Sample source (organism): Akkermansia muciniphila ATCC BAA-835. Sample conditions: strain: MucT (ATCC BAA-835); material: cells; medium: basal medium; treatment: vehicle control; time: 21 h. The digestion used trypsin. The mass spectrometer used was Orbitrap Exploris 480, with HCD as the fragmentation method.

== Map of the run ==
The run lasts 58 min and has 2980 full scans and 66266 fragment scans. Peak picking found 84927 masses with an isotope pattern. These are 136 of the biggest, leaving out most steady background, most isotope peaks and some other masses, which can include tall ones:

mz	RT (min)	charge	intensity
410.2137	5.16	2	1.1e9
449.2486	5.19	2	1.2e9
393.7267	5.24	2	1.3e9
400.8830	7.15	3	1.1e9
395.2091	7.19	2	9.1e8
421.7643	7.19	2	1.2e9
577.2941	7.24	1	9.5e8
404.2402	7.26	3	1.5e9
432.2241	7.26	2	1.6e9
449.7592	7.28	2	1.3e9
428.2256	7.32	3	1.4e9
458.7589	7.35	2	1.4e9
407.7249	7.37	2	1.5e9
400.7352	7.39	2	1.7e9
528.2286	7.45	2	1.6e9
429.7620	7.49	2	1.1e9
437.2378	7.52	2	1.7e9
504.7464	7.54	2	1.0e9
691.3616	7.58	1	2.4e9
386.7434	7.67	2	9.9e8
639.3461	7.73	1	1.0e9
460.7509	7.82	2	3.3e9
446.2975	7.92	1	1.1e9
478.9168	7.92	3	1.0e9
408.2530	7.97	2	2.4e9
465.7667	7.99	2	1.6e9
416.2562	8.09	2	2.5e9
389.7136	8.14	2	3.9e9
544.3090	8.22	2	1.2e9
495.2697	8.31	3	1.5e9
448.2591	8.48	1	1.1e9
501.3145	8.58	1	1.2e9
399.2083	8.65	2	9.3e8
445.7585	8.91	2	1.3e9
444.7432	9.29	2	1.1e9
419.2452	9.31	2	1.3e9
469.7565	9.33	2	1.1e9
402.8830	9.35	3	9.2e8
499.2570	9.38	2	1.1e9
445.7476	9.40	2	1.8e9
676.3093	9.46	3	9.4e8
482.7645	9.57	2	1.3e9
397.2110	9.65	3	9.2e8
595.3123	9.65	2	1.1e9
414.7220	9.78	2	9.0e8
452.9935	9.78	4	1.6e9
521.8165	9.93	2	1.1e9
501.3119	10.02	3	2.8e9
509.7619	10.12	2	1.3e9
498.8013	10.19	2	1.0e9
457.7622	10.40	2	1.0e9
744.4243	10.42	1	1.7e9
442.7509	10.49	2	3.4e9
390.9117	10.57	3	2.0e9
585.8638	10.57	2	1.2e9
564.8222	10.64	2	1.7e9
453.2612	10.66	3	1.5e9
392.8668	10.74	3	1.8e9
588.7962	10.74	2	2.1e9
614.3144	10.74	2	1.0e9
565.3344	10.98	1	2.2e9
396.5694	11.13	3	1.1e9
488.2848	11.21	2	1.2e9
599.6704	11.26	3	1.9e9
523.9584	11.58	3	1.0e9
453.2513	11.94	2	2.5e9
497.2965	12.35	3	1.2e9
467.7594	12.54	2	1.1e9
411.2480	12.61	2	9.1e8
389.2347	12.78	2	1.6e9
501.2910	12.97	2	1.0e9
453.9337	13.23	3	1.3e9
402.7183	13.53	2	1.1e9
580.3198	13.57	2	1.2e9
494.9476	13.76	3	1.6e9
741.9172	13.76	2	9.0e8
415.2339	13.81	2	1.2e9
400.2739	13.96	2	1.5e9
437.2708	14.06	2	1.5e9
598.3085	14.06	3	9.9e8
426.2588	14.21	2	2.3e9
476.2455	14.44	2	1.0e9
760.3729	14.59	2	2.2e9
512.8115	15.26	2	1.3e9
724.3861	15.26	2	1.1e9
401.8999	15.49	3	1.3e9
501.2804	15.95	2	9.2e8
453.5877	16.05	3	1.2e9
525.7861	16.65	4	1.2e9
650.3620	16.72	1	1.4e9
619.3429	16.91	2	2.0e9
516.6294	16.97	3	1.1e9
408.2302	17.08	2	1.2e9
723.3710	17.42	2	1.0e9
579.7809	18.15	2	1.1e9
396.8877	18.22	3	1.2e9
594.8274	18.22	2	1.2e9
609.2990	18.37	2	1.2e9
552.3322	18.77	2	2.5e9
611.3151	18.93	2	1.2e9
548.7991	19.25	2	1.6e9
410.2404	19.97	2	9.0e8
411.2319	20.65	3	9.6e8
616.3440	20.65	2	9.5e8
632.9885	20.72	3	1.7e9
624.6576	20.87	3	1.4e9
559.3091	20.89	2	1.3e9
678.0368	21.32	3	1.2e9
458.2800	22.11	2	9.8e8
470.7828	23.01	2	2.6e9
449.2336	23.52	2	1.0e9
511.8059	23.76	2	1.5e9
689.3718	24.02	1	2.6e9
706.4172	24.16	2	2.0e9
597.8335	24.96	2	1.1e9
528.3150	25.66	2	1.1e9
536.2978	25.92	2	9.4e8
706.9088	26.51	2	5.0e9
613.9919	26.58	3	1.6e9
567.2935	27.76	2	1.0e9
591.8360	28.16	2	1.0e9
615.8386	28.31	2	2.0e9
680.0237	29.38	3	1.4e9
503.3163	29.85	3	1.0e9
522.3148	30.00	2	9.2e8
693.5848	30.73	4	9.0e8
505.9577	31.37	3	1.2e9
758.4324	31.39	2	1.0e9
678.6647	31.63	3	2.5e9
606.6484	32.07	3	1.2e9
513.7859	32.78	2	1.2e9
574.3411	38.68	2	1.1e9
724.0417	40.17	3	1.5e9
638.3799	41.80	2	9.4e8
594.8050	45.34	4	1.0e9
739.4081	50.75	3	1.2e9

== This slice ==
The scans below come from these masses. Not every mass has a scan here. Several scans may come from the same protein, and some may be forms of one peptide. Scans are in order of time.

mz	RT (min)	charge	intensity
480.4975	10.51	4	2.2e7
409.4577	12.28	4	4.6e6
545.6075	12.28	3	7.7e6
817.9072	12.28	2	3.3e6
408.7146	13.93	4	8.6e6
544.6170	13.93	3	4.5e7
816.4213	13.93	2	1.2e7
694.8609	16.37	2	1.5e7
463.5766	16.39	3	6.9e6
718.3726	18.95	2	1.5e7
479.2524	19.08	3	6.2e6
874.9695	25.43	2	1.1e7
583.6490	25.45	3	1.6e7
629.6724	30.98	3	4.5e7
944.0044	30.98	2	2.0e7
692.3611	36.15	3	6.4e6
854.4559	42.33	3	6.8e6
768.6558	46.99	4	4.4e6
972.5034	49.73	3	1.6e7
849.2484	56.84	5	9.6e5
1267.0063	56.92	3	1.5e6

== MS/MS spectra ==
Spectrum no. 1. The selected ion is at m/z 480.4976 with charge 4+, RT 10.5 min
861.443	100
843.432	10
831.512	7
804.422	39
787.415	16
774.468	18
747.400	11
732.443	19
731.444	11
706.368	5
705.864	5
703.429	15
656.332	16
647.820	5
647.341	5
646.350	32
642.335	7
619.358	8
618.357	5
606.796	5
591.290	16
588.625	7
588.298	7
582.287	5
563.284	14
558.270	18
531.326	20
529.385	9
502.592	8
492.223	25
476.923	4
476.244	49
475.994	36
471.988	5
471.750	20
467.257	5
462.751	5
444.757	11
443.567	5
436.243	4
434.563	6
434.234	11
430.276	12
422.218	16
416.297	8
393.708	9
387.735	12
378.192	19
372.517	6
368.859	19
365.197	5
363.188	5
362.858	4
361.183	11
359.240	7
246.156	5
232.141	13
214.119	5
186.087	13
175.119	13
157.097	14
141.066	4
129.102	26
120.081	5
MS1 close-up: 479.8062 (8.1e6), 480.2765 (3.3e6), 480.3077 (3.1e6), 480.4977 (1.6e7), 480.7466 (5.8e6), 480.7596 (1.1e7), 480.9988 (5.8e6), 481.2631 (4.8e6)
Peak assignments: y1 +R at 175.119, y2 +G at 232.141, y3 +E at 361.183, y4 +M at 492.223, y5 +V at 591.290, y7 +PV at 787.415, y12^3 at 502.592, b8^3 at 378.192, b10^3 +PV at 443.567, b13^3 +VME at 563.284, b14^3 +G at 582.287, b8-17^2 at 558.270, b9-17^2 at 606.796, b10-17^2 at 656.332, b11-17^2 at 705.864, precursor-18^4 at 475.994, precursor-17^4 at 476.244, b11-17^2 13C at 706.368
Shortlist:
  QREYNRREPVVMEGR	99%
Source protein: Cytidylate kinase (cmk, B2UPF4)
Likely interfering peptide: VGGTDTAIAR [z=2] - b2 at 157.097, b3 at 214.119, y2 at 246.156, y3 at 359.240, y4 at 430.276, y5 at 531.326, y6 at 646.350, y7 at 747.400, y8 at 804.422, y9 at 861.443

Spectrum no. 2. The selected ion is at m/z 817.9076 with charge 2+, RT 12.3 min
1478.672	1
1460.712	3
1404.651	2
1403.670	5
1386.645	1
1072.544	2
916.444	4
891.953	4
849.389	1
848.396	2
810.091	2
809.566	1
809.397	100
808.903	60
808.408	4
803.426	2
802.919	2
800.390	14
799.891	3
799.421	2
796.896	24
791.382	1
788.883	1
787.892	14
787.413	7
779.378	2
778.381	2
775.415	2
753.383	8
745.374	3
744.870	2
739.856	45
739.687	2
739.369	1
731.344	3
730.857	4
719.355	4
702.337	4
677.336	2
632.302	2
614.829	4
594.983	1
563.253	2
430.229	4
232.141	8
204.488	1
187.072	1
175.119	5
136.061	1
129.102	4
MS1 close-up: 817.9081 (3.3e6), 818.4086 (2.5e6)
Compared with scan 1, the neutral mass is about 284.16 Da lighter. Recurring here: that scan's y1, y2 and y7.
Peak assignments: y1 +R at 175.119, y2 +G at 232.141, y7 at 787.413, y8 +E at 916.444, y9 +R at 1072.544, y10^2 +R at 614.829, y12^2 +YN at 753.383, b4 at 563.253, b5 +R at 719.355, b6 +E at 848.396, b11 at 1403.670, b11^2 at 702.337, b12 +G at 1460.712, b12^2 at 730.857, y12-17^2 at 744.870, b11-17 at 1386.645, precursor-18^2 at 808.903, precursor-17^2 at 809.397, int. EG at 187.072, y12-17^2 13C at 745.374
Shortlist:
  EYNRREPVVMEGR	99%
Source protein: Cytidylate kinase (cmk, B2UPF4)

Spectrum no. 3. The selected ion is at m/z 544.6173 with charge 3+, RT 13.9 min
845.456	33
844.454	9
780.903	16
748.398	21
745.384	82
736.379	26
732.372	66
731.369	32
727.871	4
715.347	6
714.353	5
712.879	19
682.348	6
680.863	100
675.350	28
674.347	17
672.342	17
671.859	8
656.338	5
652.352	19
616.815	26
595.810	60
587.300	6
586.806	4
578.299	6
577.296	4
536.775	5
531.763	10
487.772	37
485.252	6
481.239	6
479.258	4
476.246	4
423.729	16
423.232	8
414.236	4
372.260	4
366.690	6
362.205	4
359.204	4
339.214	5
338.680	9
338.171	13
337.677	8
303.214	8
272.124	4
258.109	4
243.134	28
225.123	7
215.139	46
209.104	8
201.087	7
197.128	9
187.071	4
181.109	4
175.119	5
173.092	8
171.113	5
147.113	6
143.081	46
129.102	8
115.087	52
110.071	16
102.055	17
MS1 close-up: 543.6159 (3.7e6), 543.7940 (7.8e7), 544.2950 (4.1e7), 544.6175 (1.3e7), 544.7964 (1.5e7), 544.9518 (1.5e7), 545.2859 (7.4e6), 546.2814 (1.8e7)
Peak assignments: y1 +K at 147.113, y2 +R at 303.214, y8^2 at 487.772, y10^2 +TD at 595.810, y11^2 +L at 652.352, y12^2 +G at 680.863, y13^2 +E at 745.384, y14^2 +A at 780.903, b2 +AA at 143.081, b3 +E at 272.124, y1-18 at 129.102, y8-17^2 at 479.258, y9-17^2 at 536.775, y10-18^2 at 586.806, y10-17^2 at 587.300, y12-18^2 at 671.859, y13-18^2 at 736.379, a2 at 115.087, int. GL at 171.113, int. AE-28 at 173.092, int. EG at 187.071, int. LT-18 at 197.128, int. AE at 201.087, int. LT at 215.139, int. AEG at 258.109, E immonium at 102.055
Shortlist:
  AAEGLTDSIAERDRK	99%
Source protein: Cytidylate kinase (cmk, B2UPF4)
Likely interfering peptide: ELLGPTNSQK [z=2] - b2 at 243.134, y3 at 362.205, y4 at 476.246, y5 at 577.296, y6 at 674.347, y7 at 731.369, y8 at 844.454

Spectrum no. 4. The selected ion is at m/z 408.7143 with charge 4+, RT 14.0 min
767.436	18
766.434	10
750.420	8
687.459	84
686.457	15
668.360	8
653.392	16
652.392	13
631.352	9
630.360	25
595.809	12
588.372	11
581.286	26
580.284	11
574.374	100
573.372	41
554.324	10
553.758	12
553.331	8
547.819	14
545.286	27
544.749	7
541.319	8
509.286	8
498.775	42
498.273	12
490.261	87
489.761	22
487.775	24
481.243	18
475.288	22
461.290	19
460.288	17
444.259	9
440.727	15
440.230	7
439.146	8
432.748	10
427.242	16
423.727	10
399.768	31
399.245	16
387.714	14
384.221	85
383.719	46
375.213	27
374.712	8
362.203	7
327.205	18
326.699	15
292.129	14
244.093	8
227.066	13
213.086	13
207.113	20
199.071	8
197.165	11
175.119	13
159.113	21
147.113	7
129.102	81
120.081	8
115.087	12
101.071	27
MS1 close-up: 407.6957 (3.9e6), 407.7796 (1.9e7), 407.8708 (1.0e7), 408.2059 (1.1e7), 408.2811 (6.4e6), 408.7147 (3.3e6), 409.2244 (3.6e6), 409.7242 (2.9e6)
Same neutral mass as scan 3, at another charge and at about the same time. Recurring here: scan 3's y1, y8^2 and y10^2.
Peak assignments: y1 +K at 147.113, y6^2 at 387.714, y7^2 +I at 444.259, y8^2 +S at 487.775, y9^2 +D at 545.286, y10^2 +T at 595.809, y1-18 at 129.102, a2 at 115.087
Shortlist:
  AAEGLTDSIAERDRK	90%
Source protein: Cytidylate kinase (cmk, B2UPF4)

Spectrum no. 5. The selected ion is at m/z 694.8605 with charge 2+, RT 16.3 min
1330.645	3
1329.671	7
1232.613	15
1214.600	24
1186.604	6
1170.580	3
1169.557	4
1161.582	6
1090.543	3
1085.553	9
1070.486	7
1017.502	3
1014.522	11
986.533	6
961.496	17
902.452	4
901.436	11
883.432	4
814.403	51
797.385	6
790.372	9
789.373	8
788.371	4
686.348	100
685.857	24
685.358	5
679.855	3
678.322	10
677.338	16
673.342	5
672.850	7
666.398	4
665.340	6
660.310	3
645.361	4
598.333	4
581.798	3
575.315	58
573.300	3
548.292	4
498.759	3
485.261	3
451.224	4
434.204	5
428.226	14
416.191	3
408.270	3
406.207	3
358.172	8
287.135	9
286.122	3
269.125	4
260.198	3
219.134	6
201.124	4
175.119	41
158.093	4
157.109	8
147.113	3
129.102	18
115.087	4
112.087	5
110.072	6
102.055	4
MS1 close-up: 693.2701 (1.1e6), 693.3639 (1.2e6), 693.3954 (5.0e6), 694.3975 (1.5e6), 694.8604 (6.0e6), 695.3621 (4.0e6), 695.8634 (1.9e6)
Peak assignments: y1 +R at 175.119, y5 at 575.315, y9 at 961.496, y10 +E at 1090.543, y11 +A at 1161.582, y12 +A at 1232.613, b4 at 428.226, b6 +GL at 598.333, b8 +TD at 814.403, b9 +S at 901.436, b9^2 at 451.224, b10 +I at 1014.522, b11 +A at 1085.553, b12 +E at 1214.600, y1-18 at 157.109, y1-17 at 158.093, y2-17 at 287.135, y3-17 at 358.172, b8-17 at 797.385, b9-18 at 883.432, b10-18^2 at 498.759, a10 at 986.533, a12 at 1186.604, precursor-18^2 at 685.857, precursor-17^2 at 686.348, int. SI at 201.124, E immonium at 102.055, R-17 immonium at 112.087
Shortlist:
  RAAEGLTDSIAER	99%
Source protein: Cytidylate kinase (cmk, B2UPF4)

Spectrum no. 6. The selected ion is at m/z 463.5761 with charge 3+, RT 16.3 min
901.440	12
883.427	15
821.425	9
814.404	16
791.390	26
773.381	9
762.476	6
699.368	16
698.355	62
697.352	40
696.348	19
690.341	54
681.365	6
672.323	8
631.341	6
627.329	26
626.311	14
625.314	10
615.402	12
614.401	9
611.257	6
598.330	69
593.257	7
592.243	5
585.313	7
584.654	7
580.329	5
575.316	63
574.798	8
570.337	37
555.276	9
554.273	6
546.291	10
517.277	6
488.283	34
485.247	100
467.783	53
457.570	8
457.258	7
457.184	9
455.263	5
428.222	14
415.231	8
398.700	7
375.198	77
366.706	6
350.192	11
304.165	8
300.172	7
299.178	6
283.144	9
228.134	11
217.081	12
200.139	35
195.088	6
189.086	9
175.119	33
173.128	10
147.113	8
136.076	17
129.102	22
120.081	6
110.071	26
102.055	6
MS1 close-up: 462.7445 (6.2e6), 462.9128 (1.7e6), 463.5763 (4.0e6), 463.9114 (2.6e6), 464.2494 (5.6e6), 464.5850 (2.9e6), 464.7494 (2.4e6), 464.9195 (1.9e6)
The same neutral mass as scan 5, at another charge and at about the same time. Recurring here: scan 5's b4, b6, b8, b9, y1 and y5.
Peak assignments: y1 +R at 175.119, y2 +E at 304.165, y3 +A at 375.198, y4 +I at 488.283, y5 +S at 575.316, y6 +D at 690.341, y7 +T at 791.390, b4 at 428.222, b5 +G at 485.247, b6 +L at 598.330, b7^2 +T at 350.192, b8 +D at 814.404, b9 +S at 901.440, y7-18 at 773.381, b7-18 at 681.365, b8-18^2 at 398.700, b9-18 at 883.427, a6 at 570.337, precursor-18^3 at 457.570, int. TD-28 at 189.086, int. TD at 217.081, E immonium at 102.055
Shortlist:
  RAAEGLTDSIAER	99%
Source protein: Cytidylate kinase (cmk, B2UPF4)

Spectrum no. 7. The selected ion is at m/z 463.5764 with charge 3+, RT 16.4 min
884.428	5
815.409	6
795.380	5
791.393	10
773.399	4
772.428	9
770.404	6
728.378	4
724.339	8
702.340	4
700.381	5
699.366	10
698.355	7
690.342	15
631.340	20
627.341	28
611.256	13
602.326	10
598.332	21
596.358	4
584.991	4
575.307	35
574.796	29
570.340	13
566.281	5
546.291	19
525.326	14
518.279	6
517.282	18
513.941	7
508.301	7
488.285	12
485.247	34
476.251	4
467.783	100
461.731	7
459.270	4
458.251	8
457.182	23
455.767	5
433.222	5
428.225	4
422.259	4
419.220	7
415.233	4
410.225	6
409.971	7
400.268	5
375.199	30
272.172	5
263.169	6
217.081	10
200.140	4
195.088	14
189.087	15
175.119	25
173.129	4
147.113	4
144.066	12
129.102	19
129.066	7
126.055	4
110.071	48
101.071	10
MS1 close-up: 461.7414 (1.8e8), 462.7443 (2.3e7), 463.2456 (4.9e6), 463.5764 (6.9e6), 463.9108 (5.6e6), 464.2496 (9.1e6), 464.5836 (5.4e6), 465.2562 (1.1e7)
Same precursor as scan 6 and at about the same time. The peaks in common include scan 6's b4, b5, b6, y1, y3, y4, y6 and y7.
Peak assignments: y1 +R at 175.119, y3 +AE at 375.199, y4 +I at 488.285, y6 +DS at 690.342, y7 +T at 791.393, b4 at 428.225, b5 +G at 485.247, b6 +L at 598.332, a6 at 570.340
Shortlist:
  RAAEGLTDSIAER	99%
Source protein: Cytidylate kinase (cmk, B2UPF4)
Likely interfering peptide: HGFDPGLAAPPRR [z=3] - b2 at 195.088, b4 at 457.182, y4 at 525.326, b6 at 611.256, b7 at 724.339, b8 at 795.380

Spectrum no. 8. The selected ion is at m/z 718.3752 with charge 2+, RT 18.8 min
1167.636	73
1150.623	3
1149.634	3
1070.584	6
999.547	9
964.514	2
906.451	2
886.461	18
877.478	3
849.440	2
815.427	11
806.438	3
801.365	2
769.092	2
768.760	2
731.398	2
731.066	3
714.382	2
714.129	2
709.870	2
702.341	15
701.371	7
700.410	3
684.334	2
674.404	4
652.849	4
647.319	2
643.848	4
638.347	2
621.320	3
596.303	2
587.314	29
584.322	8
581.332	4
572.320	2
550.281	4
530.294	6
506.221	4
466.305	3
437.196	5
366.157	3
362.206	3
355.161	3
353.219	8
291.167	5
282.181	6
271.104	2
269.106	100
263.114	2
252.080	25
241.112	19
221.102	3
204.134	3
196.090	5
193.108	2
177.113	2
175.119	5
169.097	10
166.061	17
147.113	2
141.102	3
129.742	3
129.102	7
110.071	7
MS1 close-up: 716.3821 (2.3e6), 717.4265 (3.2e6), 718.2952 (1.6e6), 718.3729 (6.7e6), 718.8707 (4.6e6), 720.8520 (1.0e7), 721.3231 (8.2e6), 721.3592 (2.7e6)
Peak assignments: y1 +K at 147.113, y2 +G at 204.134, y3 +S at 291.167, y4 +A at 362.206, y6 +PA at 530.294, y7 +G at 587.314, y8 +D at 702.341, y9 +I at 815.427, y10 +A at 886.461, y11 +I at 999.547, y12 +A at 1070.584, y13 +P at 1167.636, y13^2 at 584.322, y14^2 +H at 652.849, b2 +MH at 269.106, b3 +P at 366.157, b4 +A at 437.196, b5 +I at 550.281, b6 +A at 621.320, b9 +IDG at 906.451, y1-18 at 129.102, y8-18 at 684.334, y13-18 at 1149.634, y14-18^2 at 643.848, a2 at 241.112, int. PA-28 at 141.102, int. PA at 169.097, int. PAI at 282.181, int. PAIA at 353.219, int. PAIAI at 466.305, int. PAIAID at 581.332, H immonium at 110.071
Shortlist:
  MHPAIAIDGPAASGK	99%
Source protein: Cytidylate kinase (cmk, B2UPF4)

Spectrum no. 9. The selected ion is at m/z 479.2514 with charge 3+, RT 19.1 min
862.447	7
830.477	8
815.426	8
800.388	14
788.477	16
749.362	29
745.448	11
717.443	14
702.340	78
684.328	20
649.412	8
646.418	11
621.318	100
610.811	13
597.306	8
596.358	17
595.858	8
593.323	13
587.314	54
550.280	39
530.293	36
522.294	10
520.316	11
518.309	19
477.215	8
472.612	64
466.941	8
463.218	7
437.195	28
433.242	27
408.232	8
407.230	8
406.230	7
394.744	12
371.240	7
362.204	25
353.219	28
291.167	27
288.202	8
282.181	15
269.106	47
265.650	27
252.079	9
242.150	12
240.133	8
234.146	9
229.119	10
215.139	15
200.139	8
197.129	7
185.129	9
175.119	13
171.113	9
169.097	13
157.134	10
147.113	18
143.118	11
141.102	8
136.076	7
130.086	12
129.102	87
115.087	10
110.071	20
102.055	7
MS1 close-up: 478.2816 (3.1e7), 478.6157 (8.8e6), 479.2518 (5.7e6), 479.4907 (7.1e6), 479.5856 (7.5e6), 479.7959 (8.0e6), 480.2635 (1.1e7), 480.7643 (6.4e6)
The same neutral mass as scan 8, in a different charge state and at about the same time. The peaks in common include that scan's b6, y1, y3, y4, y6, y7, y8 and y9.
Peak assignments: y1 +K at 147.113, y3 +SG at 291.167, y4 +A at 362.204, y5 +A at 433.242, y6 +P at 530.293, y6^2 at 265.650, y7 +G at 587.314, y8 +D at 702.340, y9 +I at 815.426, b2 +MH at 269.106, b4 +PA at 437.195, b5 +I at 550.280, b6 +A at 621.318, y1-18 at 129.102, y1-17 at 130.086, y8-18 at 684.328, a6 at 593.323, int. PA-28 at 141.102, int. AI-28 at 157.134, int. PA at 169.097, int. AI at 185.129, int. ID at 229.119, int. PAA at 240.133, int. PAI at 282.181, int. PAIA at 353.219, H immonium at 110.071
Shortlist:
  MHPAIAIDGPAASGK	99%
Source protein: Cytidylate kinase (cmk, B2UPF4)
Likely interfering peptide: GLAAKFPVR [z=2] - b2 at 171.113, y1 at 175.119, b3 at 242.150, y3 at 371.240, y4 at 518.309, y6 at 717.443, y7 at 788.477

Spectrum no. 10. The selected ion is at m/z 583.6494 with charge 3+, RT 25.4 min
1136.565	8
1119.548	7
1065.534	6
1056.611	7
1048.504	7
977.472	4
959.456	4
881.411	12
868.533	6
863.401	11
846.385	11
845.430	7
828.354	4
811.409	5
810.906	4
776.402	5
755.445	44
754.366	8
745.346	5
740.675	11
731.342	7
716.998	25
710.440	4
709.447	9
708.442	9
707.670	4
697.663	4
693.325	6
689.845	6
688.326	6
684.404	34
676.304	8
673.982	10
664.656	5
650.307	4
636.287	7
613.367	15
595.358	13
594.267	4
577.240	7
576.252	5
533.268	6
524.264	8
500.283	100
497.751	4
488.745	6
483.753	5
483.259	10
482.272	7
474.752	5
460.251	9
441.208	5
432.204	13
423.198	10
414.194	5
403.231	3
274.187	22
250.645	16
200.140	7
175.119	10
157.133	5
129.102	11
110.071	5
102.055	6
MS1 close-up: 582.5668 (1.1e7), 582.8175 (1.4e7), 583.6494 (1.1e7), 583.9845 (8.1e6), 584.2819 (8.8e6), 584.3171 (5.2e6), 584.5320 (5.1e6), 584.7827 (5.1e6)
Peak assignments: y1 +R at 175.119, y2 +V at 274.187, y3 +E at 403.231, y4 +P at 500.283, y4^2 at 250.645, y5 +I at 613.367, y6 +A at 684.404, y7 +A at 755.445, y8 +I at 868.533, y10 +ST at 1056.611, b5 at 594.267, b6 +V at 693.325, b8 +ST at 881.411, b8^2 at 441.208, b9^2 +I at 497.751, b10 +A at 1065.534, b10^2 at 533.268, b11 +A at 1136.565, y4-18 at 482.272, y4-17 at 483.259, y5-18 at 595.358, b5-18 at 576.252, b5-17 at 577.240, b6-17 at 676.304, b8-18 at 863.401, b8-18^2 at 432.204, b9-17 at 977.472, b9-18^2 at 488.745, b10-17 at 1048.504, b10-18^2 at 524.264, b11-17 at 1119.548, a2 at 200.140, E immonium at 102.055, H immonium at 110.071
Shortlist:
  QVNDHVSTIAAIPEVR	99%
Source protein: Cytidylate kinase (cmk, B2UPF4)

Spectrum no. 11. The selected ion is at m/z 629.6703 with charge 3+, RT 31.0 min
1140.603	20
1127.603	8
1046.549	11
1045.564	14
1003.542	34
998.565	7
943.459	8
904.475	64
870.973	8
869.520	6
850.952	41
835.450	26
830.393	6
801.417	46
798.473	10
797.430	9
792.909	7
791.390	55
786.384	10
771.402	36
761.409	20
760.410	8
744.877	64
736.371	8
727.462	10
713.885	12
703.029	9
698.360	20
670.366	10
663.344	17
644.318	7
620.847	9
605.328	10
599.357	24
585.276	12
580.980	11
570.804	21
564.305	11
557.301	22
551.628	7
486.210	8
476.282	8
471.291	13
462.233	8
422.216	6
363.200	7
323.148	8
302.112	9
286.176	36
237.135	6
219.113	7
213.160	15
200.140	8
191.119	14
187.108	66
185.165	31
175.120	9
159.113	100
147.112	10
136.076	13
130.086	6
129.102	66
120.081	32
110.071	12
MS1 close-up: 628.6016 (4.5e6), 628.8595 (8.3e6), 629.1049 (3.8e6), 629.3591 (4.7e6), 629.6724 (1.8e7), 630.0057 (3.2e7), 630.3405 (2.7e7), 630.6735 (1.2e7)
Peak assignments: y1 +R at 175.120, y3 +TS at 363.200, y4 +L at 476.282, y5 +E at 605.328, y7 +GE at 791.390, y8 +L at 904.475, y9 +V at 1003.542, y10 +H at 1140.603, y10^2 at 570.804, y12^2 +GQ at 663.344, y13^2 +Y at 744.877, y14^2 +L at 801.417, y15^2 +V at 850.952, b2 +SV at 187.108, b3 +V at 286.176, y14-17^2 at 792.909, a2 at 159.113, int. VL-28 at 185.165, int. VL at 213.160, int. HV at 237.135, int. GQH at 323.148, int. GQHV at 422.216, int. LYGQ at 462.233, int. YGQH at 486.210, H immonium at 110.071, Y immonium at 136.076
Shortlist:
  SVVLYGQHVLGEELTSR	99%
Source protein: Cytidylate kinase (cmk, B2UPF4)

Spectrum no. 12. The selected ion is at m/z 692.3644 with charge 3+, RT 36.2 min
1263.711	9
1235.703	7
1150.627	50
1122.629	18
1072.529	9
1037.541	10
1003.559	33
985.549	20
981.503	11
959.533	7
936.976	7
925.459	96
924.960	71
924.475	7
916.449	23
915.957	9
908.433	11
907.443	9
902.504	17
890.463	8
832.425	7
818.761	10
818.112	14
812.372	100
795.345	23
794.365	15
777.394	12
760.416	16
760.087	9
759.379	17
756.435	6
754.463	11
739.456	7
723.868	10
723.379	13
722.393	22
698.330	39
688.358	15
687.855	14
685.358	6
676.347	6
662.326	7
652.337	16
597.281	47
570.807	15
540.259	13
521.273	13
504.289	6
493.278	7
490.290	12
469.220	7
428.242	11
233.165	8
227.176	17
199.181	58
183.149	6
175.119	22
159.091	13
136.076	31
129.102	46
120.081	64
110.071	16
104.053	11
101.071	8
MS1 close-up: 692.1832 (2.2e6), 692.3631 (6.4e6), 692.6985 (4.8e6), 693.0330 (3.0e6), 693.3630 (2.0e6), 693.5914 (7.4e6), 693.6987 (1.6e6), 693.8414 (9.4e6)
Peak assignments: y1 +R at 175.119, y3 +MY at 469.220, y4 +A at 540.259, y5 +G at 597.281, y6 +T at 698.330, y7 +N at 812.372, y8 +I at 925.459, y9 +F at 1072.529, y16^2 at 924.960, y17^2 +I at 981.503, b2 +LI at 227.176, b8 at 902.504, b9 +T at 1003.559, b10 +F at 1150.627, b11 +I at 1263.711, y7-18 at 794.365, y7-17 at 795.345, y8-18 at 907.443, y8-17 at 908.433, y16-18^2 at 915.957, y16-17^2 at 916.449, b9-18 at 985.549, b9-18^2 at 493.278, a2 at 199.181, a10 at 1122.629, M immonium at 104.053, F immonium at 120.081, Y immonium at 136.076
Shortlist:
  LIADRLGYTFINTGAMYR	99%
Source protein: Cytidylate kinase (cmk, B2UPF4)

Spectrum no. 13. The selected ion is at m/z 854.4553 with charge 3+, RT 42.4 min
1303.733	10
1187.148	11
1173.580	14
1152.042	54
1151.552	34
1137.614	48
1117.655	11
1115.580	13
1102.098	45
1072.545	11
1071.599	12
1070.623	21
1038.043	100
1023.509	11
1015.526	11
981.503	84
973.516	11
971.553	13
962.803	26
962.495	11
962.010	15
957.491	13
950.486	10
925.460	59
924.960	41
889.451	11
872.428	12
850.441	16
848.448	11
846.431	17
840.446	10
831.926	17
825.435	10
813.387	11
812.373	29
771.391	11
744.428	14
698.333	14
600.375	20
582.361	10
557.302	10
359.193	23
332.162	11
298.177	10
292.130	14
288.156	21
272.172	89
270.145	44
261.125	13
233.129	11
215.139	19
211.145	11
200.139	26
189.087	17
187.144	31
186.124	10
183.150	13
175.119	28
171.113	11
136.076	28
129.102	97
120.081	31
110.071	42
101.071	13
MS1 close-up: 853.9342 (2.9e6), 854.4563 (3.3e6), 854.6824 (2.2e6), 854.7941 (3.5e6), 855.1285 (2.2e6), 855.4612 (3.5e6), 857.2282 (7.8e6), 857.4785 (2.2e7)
Compared with scan 12, this peptide measures about 486.27 Da heavier. The peaks in common include that scan's y1, y6, y7, y8, y9, y16^2 and y17^2.
Peak assignments: y1 +R at 175.119, y6 at 698.333, y7 +N at 812.373, y8 +I at 925.460, y9 +F at 1072.545, y10 +T at 1173.580, y14^2 at 831.926, y15^2 +D at 889.451, y16^2 +A at 924.960, y17^2 +I at 981.503, y18^2 +L at 1038.043, y19^2 +K at 1102.098, y20^2 +A at 1137.614, y21^2 +V at 1187.148, b2 +ST at 189.087, b3 +V at 288.156, b4 +A at 359.193, b6 +KL at 600.375, b3-18 at 270.145, b6-18 at 582.361, precursor-18^3 at 848.448, int. VA at 171.113, int. AK at 200.139, F immonium at 120.081, Y immonium at 136.076
Shortlist:
  STVAKLIADRLGYTFINTGAMYR	99%
Source protein: Cytidylate kinase (cmk, B2UPF4)

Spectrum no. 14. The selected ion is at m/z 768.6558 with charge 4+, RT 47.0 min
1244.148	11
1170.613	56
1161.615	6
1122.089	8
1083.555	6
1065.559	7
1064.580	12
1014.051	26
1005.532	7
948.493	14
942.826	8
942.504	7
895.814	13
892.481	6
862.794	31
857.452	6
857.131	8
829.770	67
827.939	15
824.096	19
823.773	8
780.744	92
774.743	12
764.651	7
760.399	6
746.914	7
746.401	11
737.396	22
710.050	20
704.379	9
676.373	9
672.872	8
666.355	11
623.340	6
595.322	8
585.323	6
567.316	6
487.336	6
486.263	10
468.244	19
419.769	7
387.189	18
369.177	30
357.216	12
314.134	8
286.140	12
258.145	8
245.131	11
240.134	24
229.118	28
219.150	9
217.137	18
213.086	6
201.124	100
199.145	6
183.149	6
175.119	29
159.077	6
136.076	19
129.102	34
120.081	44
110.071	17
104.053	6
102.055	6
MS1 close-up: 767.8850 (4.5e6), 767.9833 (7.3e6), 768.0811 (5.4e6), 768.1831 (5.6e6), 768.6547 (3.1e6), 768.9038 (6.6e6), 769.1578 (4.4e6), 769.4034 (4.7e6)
Peak assignments: y1 +R at 175.119, y11^2 at 623.340, y12^2 +V at 672.872, y13^2 +F at 746.401, y14^2 +Y at 827.939, y17^2 +PFK at 1014.051, y17^3 at 676.373, y18^2 +T at 1064.580, y18^3 at 710.050, y19^2 +D at 1122.089, y20^2 +P at 1170.613, y20^3 at 780.744, y21^2 +F at 1244.148, y21^3 at 829.770, y22^3 +V at 862.794, y23^3 +V at 895.814, y25^3 +GT at 948.493, b2 +DI at 229.118, b3 +G at 286.140, b4 +T at 387.189, b5 +V at 486.263, b6 +V at 585.323, y13-18^2 at 737.396, y17-17^2 at 1005.532, y20-18^2 at 1161.615, b4-18 at 369.177, b5-18 at 468.244, b6-18 at 567.316, a2 at 201.124, a3 at 258.145, int. GT at 159.077, int. VV at 199.145, int. PD at 213.086, int. FP at 245.131, int. PDT at 314.134, int. GTVV at 357.216, E immonium at 102.055, F immonium at 120.081, Y immonium at 136.076
Shortlist:
  DIGTVVFPDTPFKYFVTASEEVRAARR	99%
Source protein: Cytidylate kinase (cmk, B2UPF4)

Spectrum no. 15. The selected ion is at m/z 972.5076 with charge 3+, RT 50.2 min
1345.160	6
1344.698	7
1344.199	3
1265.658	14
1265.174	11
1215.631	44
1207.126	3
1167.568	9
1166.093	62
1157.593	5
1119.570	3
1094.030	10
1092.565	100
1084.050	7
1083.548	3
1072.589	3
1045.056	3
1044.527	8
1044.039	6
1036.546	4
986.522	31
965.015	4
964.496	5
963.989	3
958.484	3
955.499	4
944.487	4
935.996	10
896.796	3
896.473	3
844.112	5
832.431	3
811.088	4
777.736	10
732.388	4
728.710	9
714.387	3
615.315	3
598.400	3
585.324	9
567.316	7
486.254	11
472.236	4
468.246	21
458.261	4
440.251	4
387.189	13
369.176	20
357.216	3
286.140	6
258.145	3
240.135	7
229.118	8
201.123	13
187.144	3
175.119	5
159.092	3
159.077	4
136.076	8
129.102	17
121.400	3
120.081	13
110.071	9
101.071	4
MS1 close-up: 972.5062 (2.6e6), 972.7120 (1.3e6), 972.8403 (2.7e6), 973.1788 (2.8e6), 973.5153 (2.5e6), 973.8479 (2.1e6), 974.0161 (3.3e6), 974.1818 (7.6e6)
Against scan 14, this peptide measures about 156.09 Da lighter. Recurring here: scan 14's b2, b3, b4, b5, b6 and y1. Shifted by that mass, divided by the ion's charge: that scan's y17^2 to 935.996 (y16^2 here), y18^2 to 986.522 (y17^2 here), y19^2 to 1044.039 (y18^2 here), y20^2 to 1092.565 (y19^2 here), y21^2 to 1166.093 (y20^2 here).
Peak assignments: y1 +R at 175.119, y16^2 at 935.996, y17^2 +T at 986.522, y18^2 +D at 1044.039, y19^2 +P at 1092.565, y20^2 +F at 1166.093, y21^2 +V at 1215.631, y22^2 +V at 1265.174, y24^2 +GT at 1344.199, y24^3 at 896.473, b2 +DI at 229.118, b3 +G at 286.140, b4 +T at 387.189, b5 +V at 486.254, b6 +V at 585.324, b7 +F at 732.388, b9 +PD at 944.487, b17^2 at 964.496, y19-18^2 at 1083.548, y19-17^2 at 1084.050, y20-17^2 at 1157.593, y21-17^2 at 1207.126, b4-18 at 369.176, b5-18 at 468.246, b6-18 at 567.316, b7-18 at 714.387, b17-18^2 at 955.499, a2 at 201.123, a3 at 258.145, a5 at 458.261, int. GT at 159.077, int. GTVV at 357.216, F immonium at 120.081, Y immonium at 136.076, y24^2 13C at 1344.698
Shortlist:
  DIGTVVFPDTPFKYFVTASEEVRAAR	90%
Source protein: Cytidylate kinase (cmk, B2UPF4)

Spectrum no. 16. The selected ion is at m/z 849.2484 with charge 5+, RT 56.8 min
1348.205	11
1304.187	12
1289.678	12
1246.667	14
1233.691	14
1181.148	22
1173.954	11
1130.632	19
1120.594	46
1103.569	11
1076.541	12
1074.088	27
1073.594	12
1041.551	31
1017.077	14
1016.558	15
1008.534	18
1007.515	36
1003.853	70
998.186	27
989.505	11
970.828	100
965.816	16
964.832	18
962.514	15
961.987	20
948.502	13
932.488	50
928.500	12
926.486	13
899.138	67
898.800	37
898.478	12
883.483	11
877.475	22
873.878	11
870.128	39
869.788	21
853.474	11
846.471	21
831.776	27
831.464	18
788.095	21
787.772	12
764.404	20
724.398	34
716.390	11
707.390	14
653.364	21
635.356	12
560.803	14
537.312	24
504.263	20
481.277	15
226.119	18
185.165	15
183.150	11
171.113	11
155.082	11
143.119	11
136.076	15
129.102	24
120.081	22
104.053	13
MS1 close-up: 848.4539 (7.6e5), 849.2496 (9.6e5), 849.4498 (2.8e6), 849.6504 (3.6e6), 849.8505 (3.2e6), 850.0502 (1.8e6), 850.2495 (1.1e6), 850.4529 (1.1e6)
Peak assignments: y7 at 846.471, y9 +NI at 1073.594, y9^2 at 537.312, y11 +TD at 1289.678, y14^2 +RFI at 853.474, y16^3 +VV at 635.356, y17^2 +Q at 1016.558, y18^2 +D at 1074.088, y18^3 at 716.390, y19^2 +I at 1130.632, y20^2 +T at 1181.148, y20^3 at 787.772, y21^2 +M at 1246.667, y21^3 at 831.464, y22^2 +D at 1304.187, y22^3 at 869.788, y23^3 +S at 898.800, y24^3 +T at 932.488, y25^3 +D at 970.828, y26^3 +V at 1003.853, y27^3 +L at 1041.551, b7 at 653.364, b8 +A at 724.398, b11 +PDA at 1007.515, b12 +L at 1120.594, b13 +L at 1233.691, b2-18 at 155.082, b3-18 at 226.119, b11-18 at 989.505, b12-17 at 1103.569, int. PLAQA at 481.277, M immonium at 104.053, F immonium at 120.081, y22^3 13C at 870.128, y23^3 13C at 899.138
Shortlist:
  ATAPLAQAPDALLVDTSDMTIDQVVRFITDNIQQKLSSR	99%
Source protein: Cytidylate kinase (cmk, B2UPF4)

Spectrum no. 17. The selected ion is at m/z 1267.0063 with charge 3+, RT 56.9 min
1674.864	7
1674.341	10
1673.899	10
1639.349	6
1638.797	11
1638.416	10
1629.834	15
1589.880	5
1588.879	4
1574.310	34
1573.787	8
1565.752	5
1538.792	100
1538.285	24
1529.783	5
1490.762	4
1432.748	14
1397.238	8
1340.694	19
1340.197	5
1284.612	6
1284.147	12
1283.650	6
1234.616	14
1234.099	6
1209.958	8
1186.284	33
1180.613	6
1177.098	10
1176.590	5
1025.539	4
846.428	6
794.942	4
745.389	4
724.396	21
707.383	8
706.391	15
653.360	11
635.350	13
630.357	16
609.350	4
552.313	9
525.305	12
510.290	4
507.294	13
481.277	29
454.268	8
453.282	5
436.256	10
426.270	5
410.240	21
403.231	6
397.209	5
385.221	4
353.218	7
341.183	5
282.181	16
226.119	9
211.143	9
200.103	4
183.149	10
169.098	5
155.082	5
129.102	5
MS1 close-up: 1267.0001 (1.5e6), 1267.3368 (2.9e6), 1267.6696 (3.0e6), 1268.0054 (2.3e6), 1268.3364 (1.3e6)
Against scan 16, this peptide measures about 443.21 Da lighter. The peaks in common include scan 16's b7 and b8. Shifted by that mass, divided by the ion's charge: scan 16's y17^2 to 794.942 (y13^2 here).
Peak assignments: y3 +QQK at 403.231, y5 +NI at 630.357, y6 +D at 745.389, y7 +T at 846.428, y13 at 1588.879, y13^2 at 794.942, y20^2 at 1176.590, y21^2 +D at 1234.099, y22^2 +V at 1283.650, y23^2 +L at 1340.197, y27^2 at 1538.285, y28^2 +A at 1573.787, b4 at 341.183, b5 +L at 454.268, b6 +A at 525.305, b7 +Q at 653.360, b8 +A at 724.396, y1-18 at 129.102, y3-18 at 385.221, y27-17^2 at 1529.783, b2-18 at 155.082, b3-18 at 226.119, b5-18 at 436.256, b6-18 at 507.294, b7-18 at 635.350, b8-18 at 706.391, b8-17 at 707.383, a5 at 426.270, int. APL at 282.181, int. APLA at 353.218, int. PDAL at 397.209, int. PLAQ at 410.240, int. PLAQA at 481.277, int. PDALL at 510.290, y20^2 13C at 1177.098, y22^2 13C at 1284.147, y13 13C at 1589.880
Shortlist:
  ATAPLAQAPDALLVDTSDMTIDQVVRFITDNIQQK	90%
Source protein: Cytidylate kinase (cmk, B2UPF4)

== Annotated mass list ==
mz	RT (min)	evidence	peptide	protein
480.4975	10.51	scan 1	QREYNRREPVVMEGR	cmk
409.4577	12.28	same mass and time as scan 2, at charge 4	EYNRREPVVMEGR	cmk
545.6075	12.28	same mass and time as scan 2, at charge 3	EYNRREPVVMEGR	cmk
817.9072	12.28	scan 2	EYNRREPVVMEGR	cmk
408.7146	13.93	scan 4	AAEGLTDSIAERDRK	cmk
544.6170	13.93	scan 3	AAEGLTDSIAERDRK	cmk
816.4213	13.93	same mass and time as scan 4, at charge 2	AAEGLTDSIAERDRK	cmk
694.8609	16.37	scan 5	RAAEGLTDSIAER	cmk
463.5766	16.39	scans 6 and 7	RAAEGLTDSIAER	cmk
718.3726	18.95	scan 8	MHPAIAIDGPAASGK	cmk
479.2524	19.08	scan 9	MHPAIAIDGPAASGK	cmk
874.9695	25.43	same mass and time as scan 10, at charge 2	QVNDHVSTIAAIPEVR	cmk
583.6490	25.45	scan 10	QVNDHVSTIAAIPEVR	cmk
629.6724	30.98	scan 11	SVVLYGQHVLGEELTSR	cmk
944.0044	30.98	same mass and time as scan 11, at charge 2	SVVLYGQHVLGEELTSR	cmk
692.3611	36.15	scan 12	LIADRLGYTFINTGAMYR	cmk
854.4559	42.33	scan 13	STVAKLIADRLGYTFINTGAMYR	cmk
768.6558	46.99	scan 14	DIGTVVFPDTPFKYFVTASEEVRAARR	cmk
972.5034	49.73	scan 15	DIGTVVFPDTPFKYFVTASEEVRAAR	cmk
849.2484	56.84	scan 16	ATAPLAQAPDALLVDTSDMTIDQVVRFITDNIQQKLSSR	cmk
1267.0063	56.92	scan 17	ATAPLAQAPDALLVDTSDMTIDQVVRFITDNIQQK	cmk

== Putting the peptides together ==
- Scans 1, 2, 3, 4, 5, 6, 7, 8, 9, 10, 11, 12, 13, 14, 15, 16 and 17: 13 peptides of Cytidylate kinase (cmk, B2UPF4). These scans cover residues 1-38, 75-107, 114-170 and 175-213 of its 213 residues.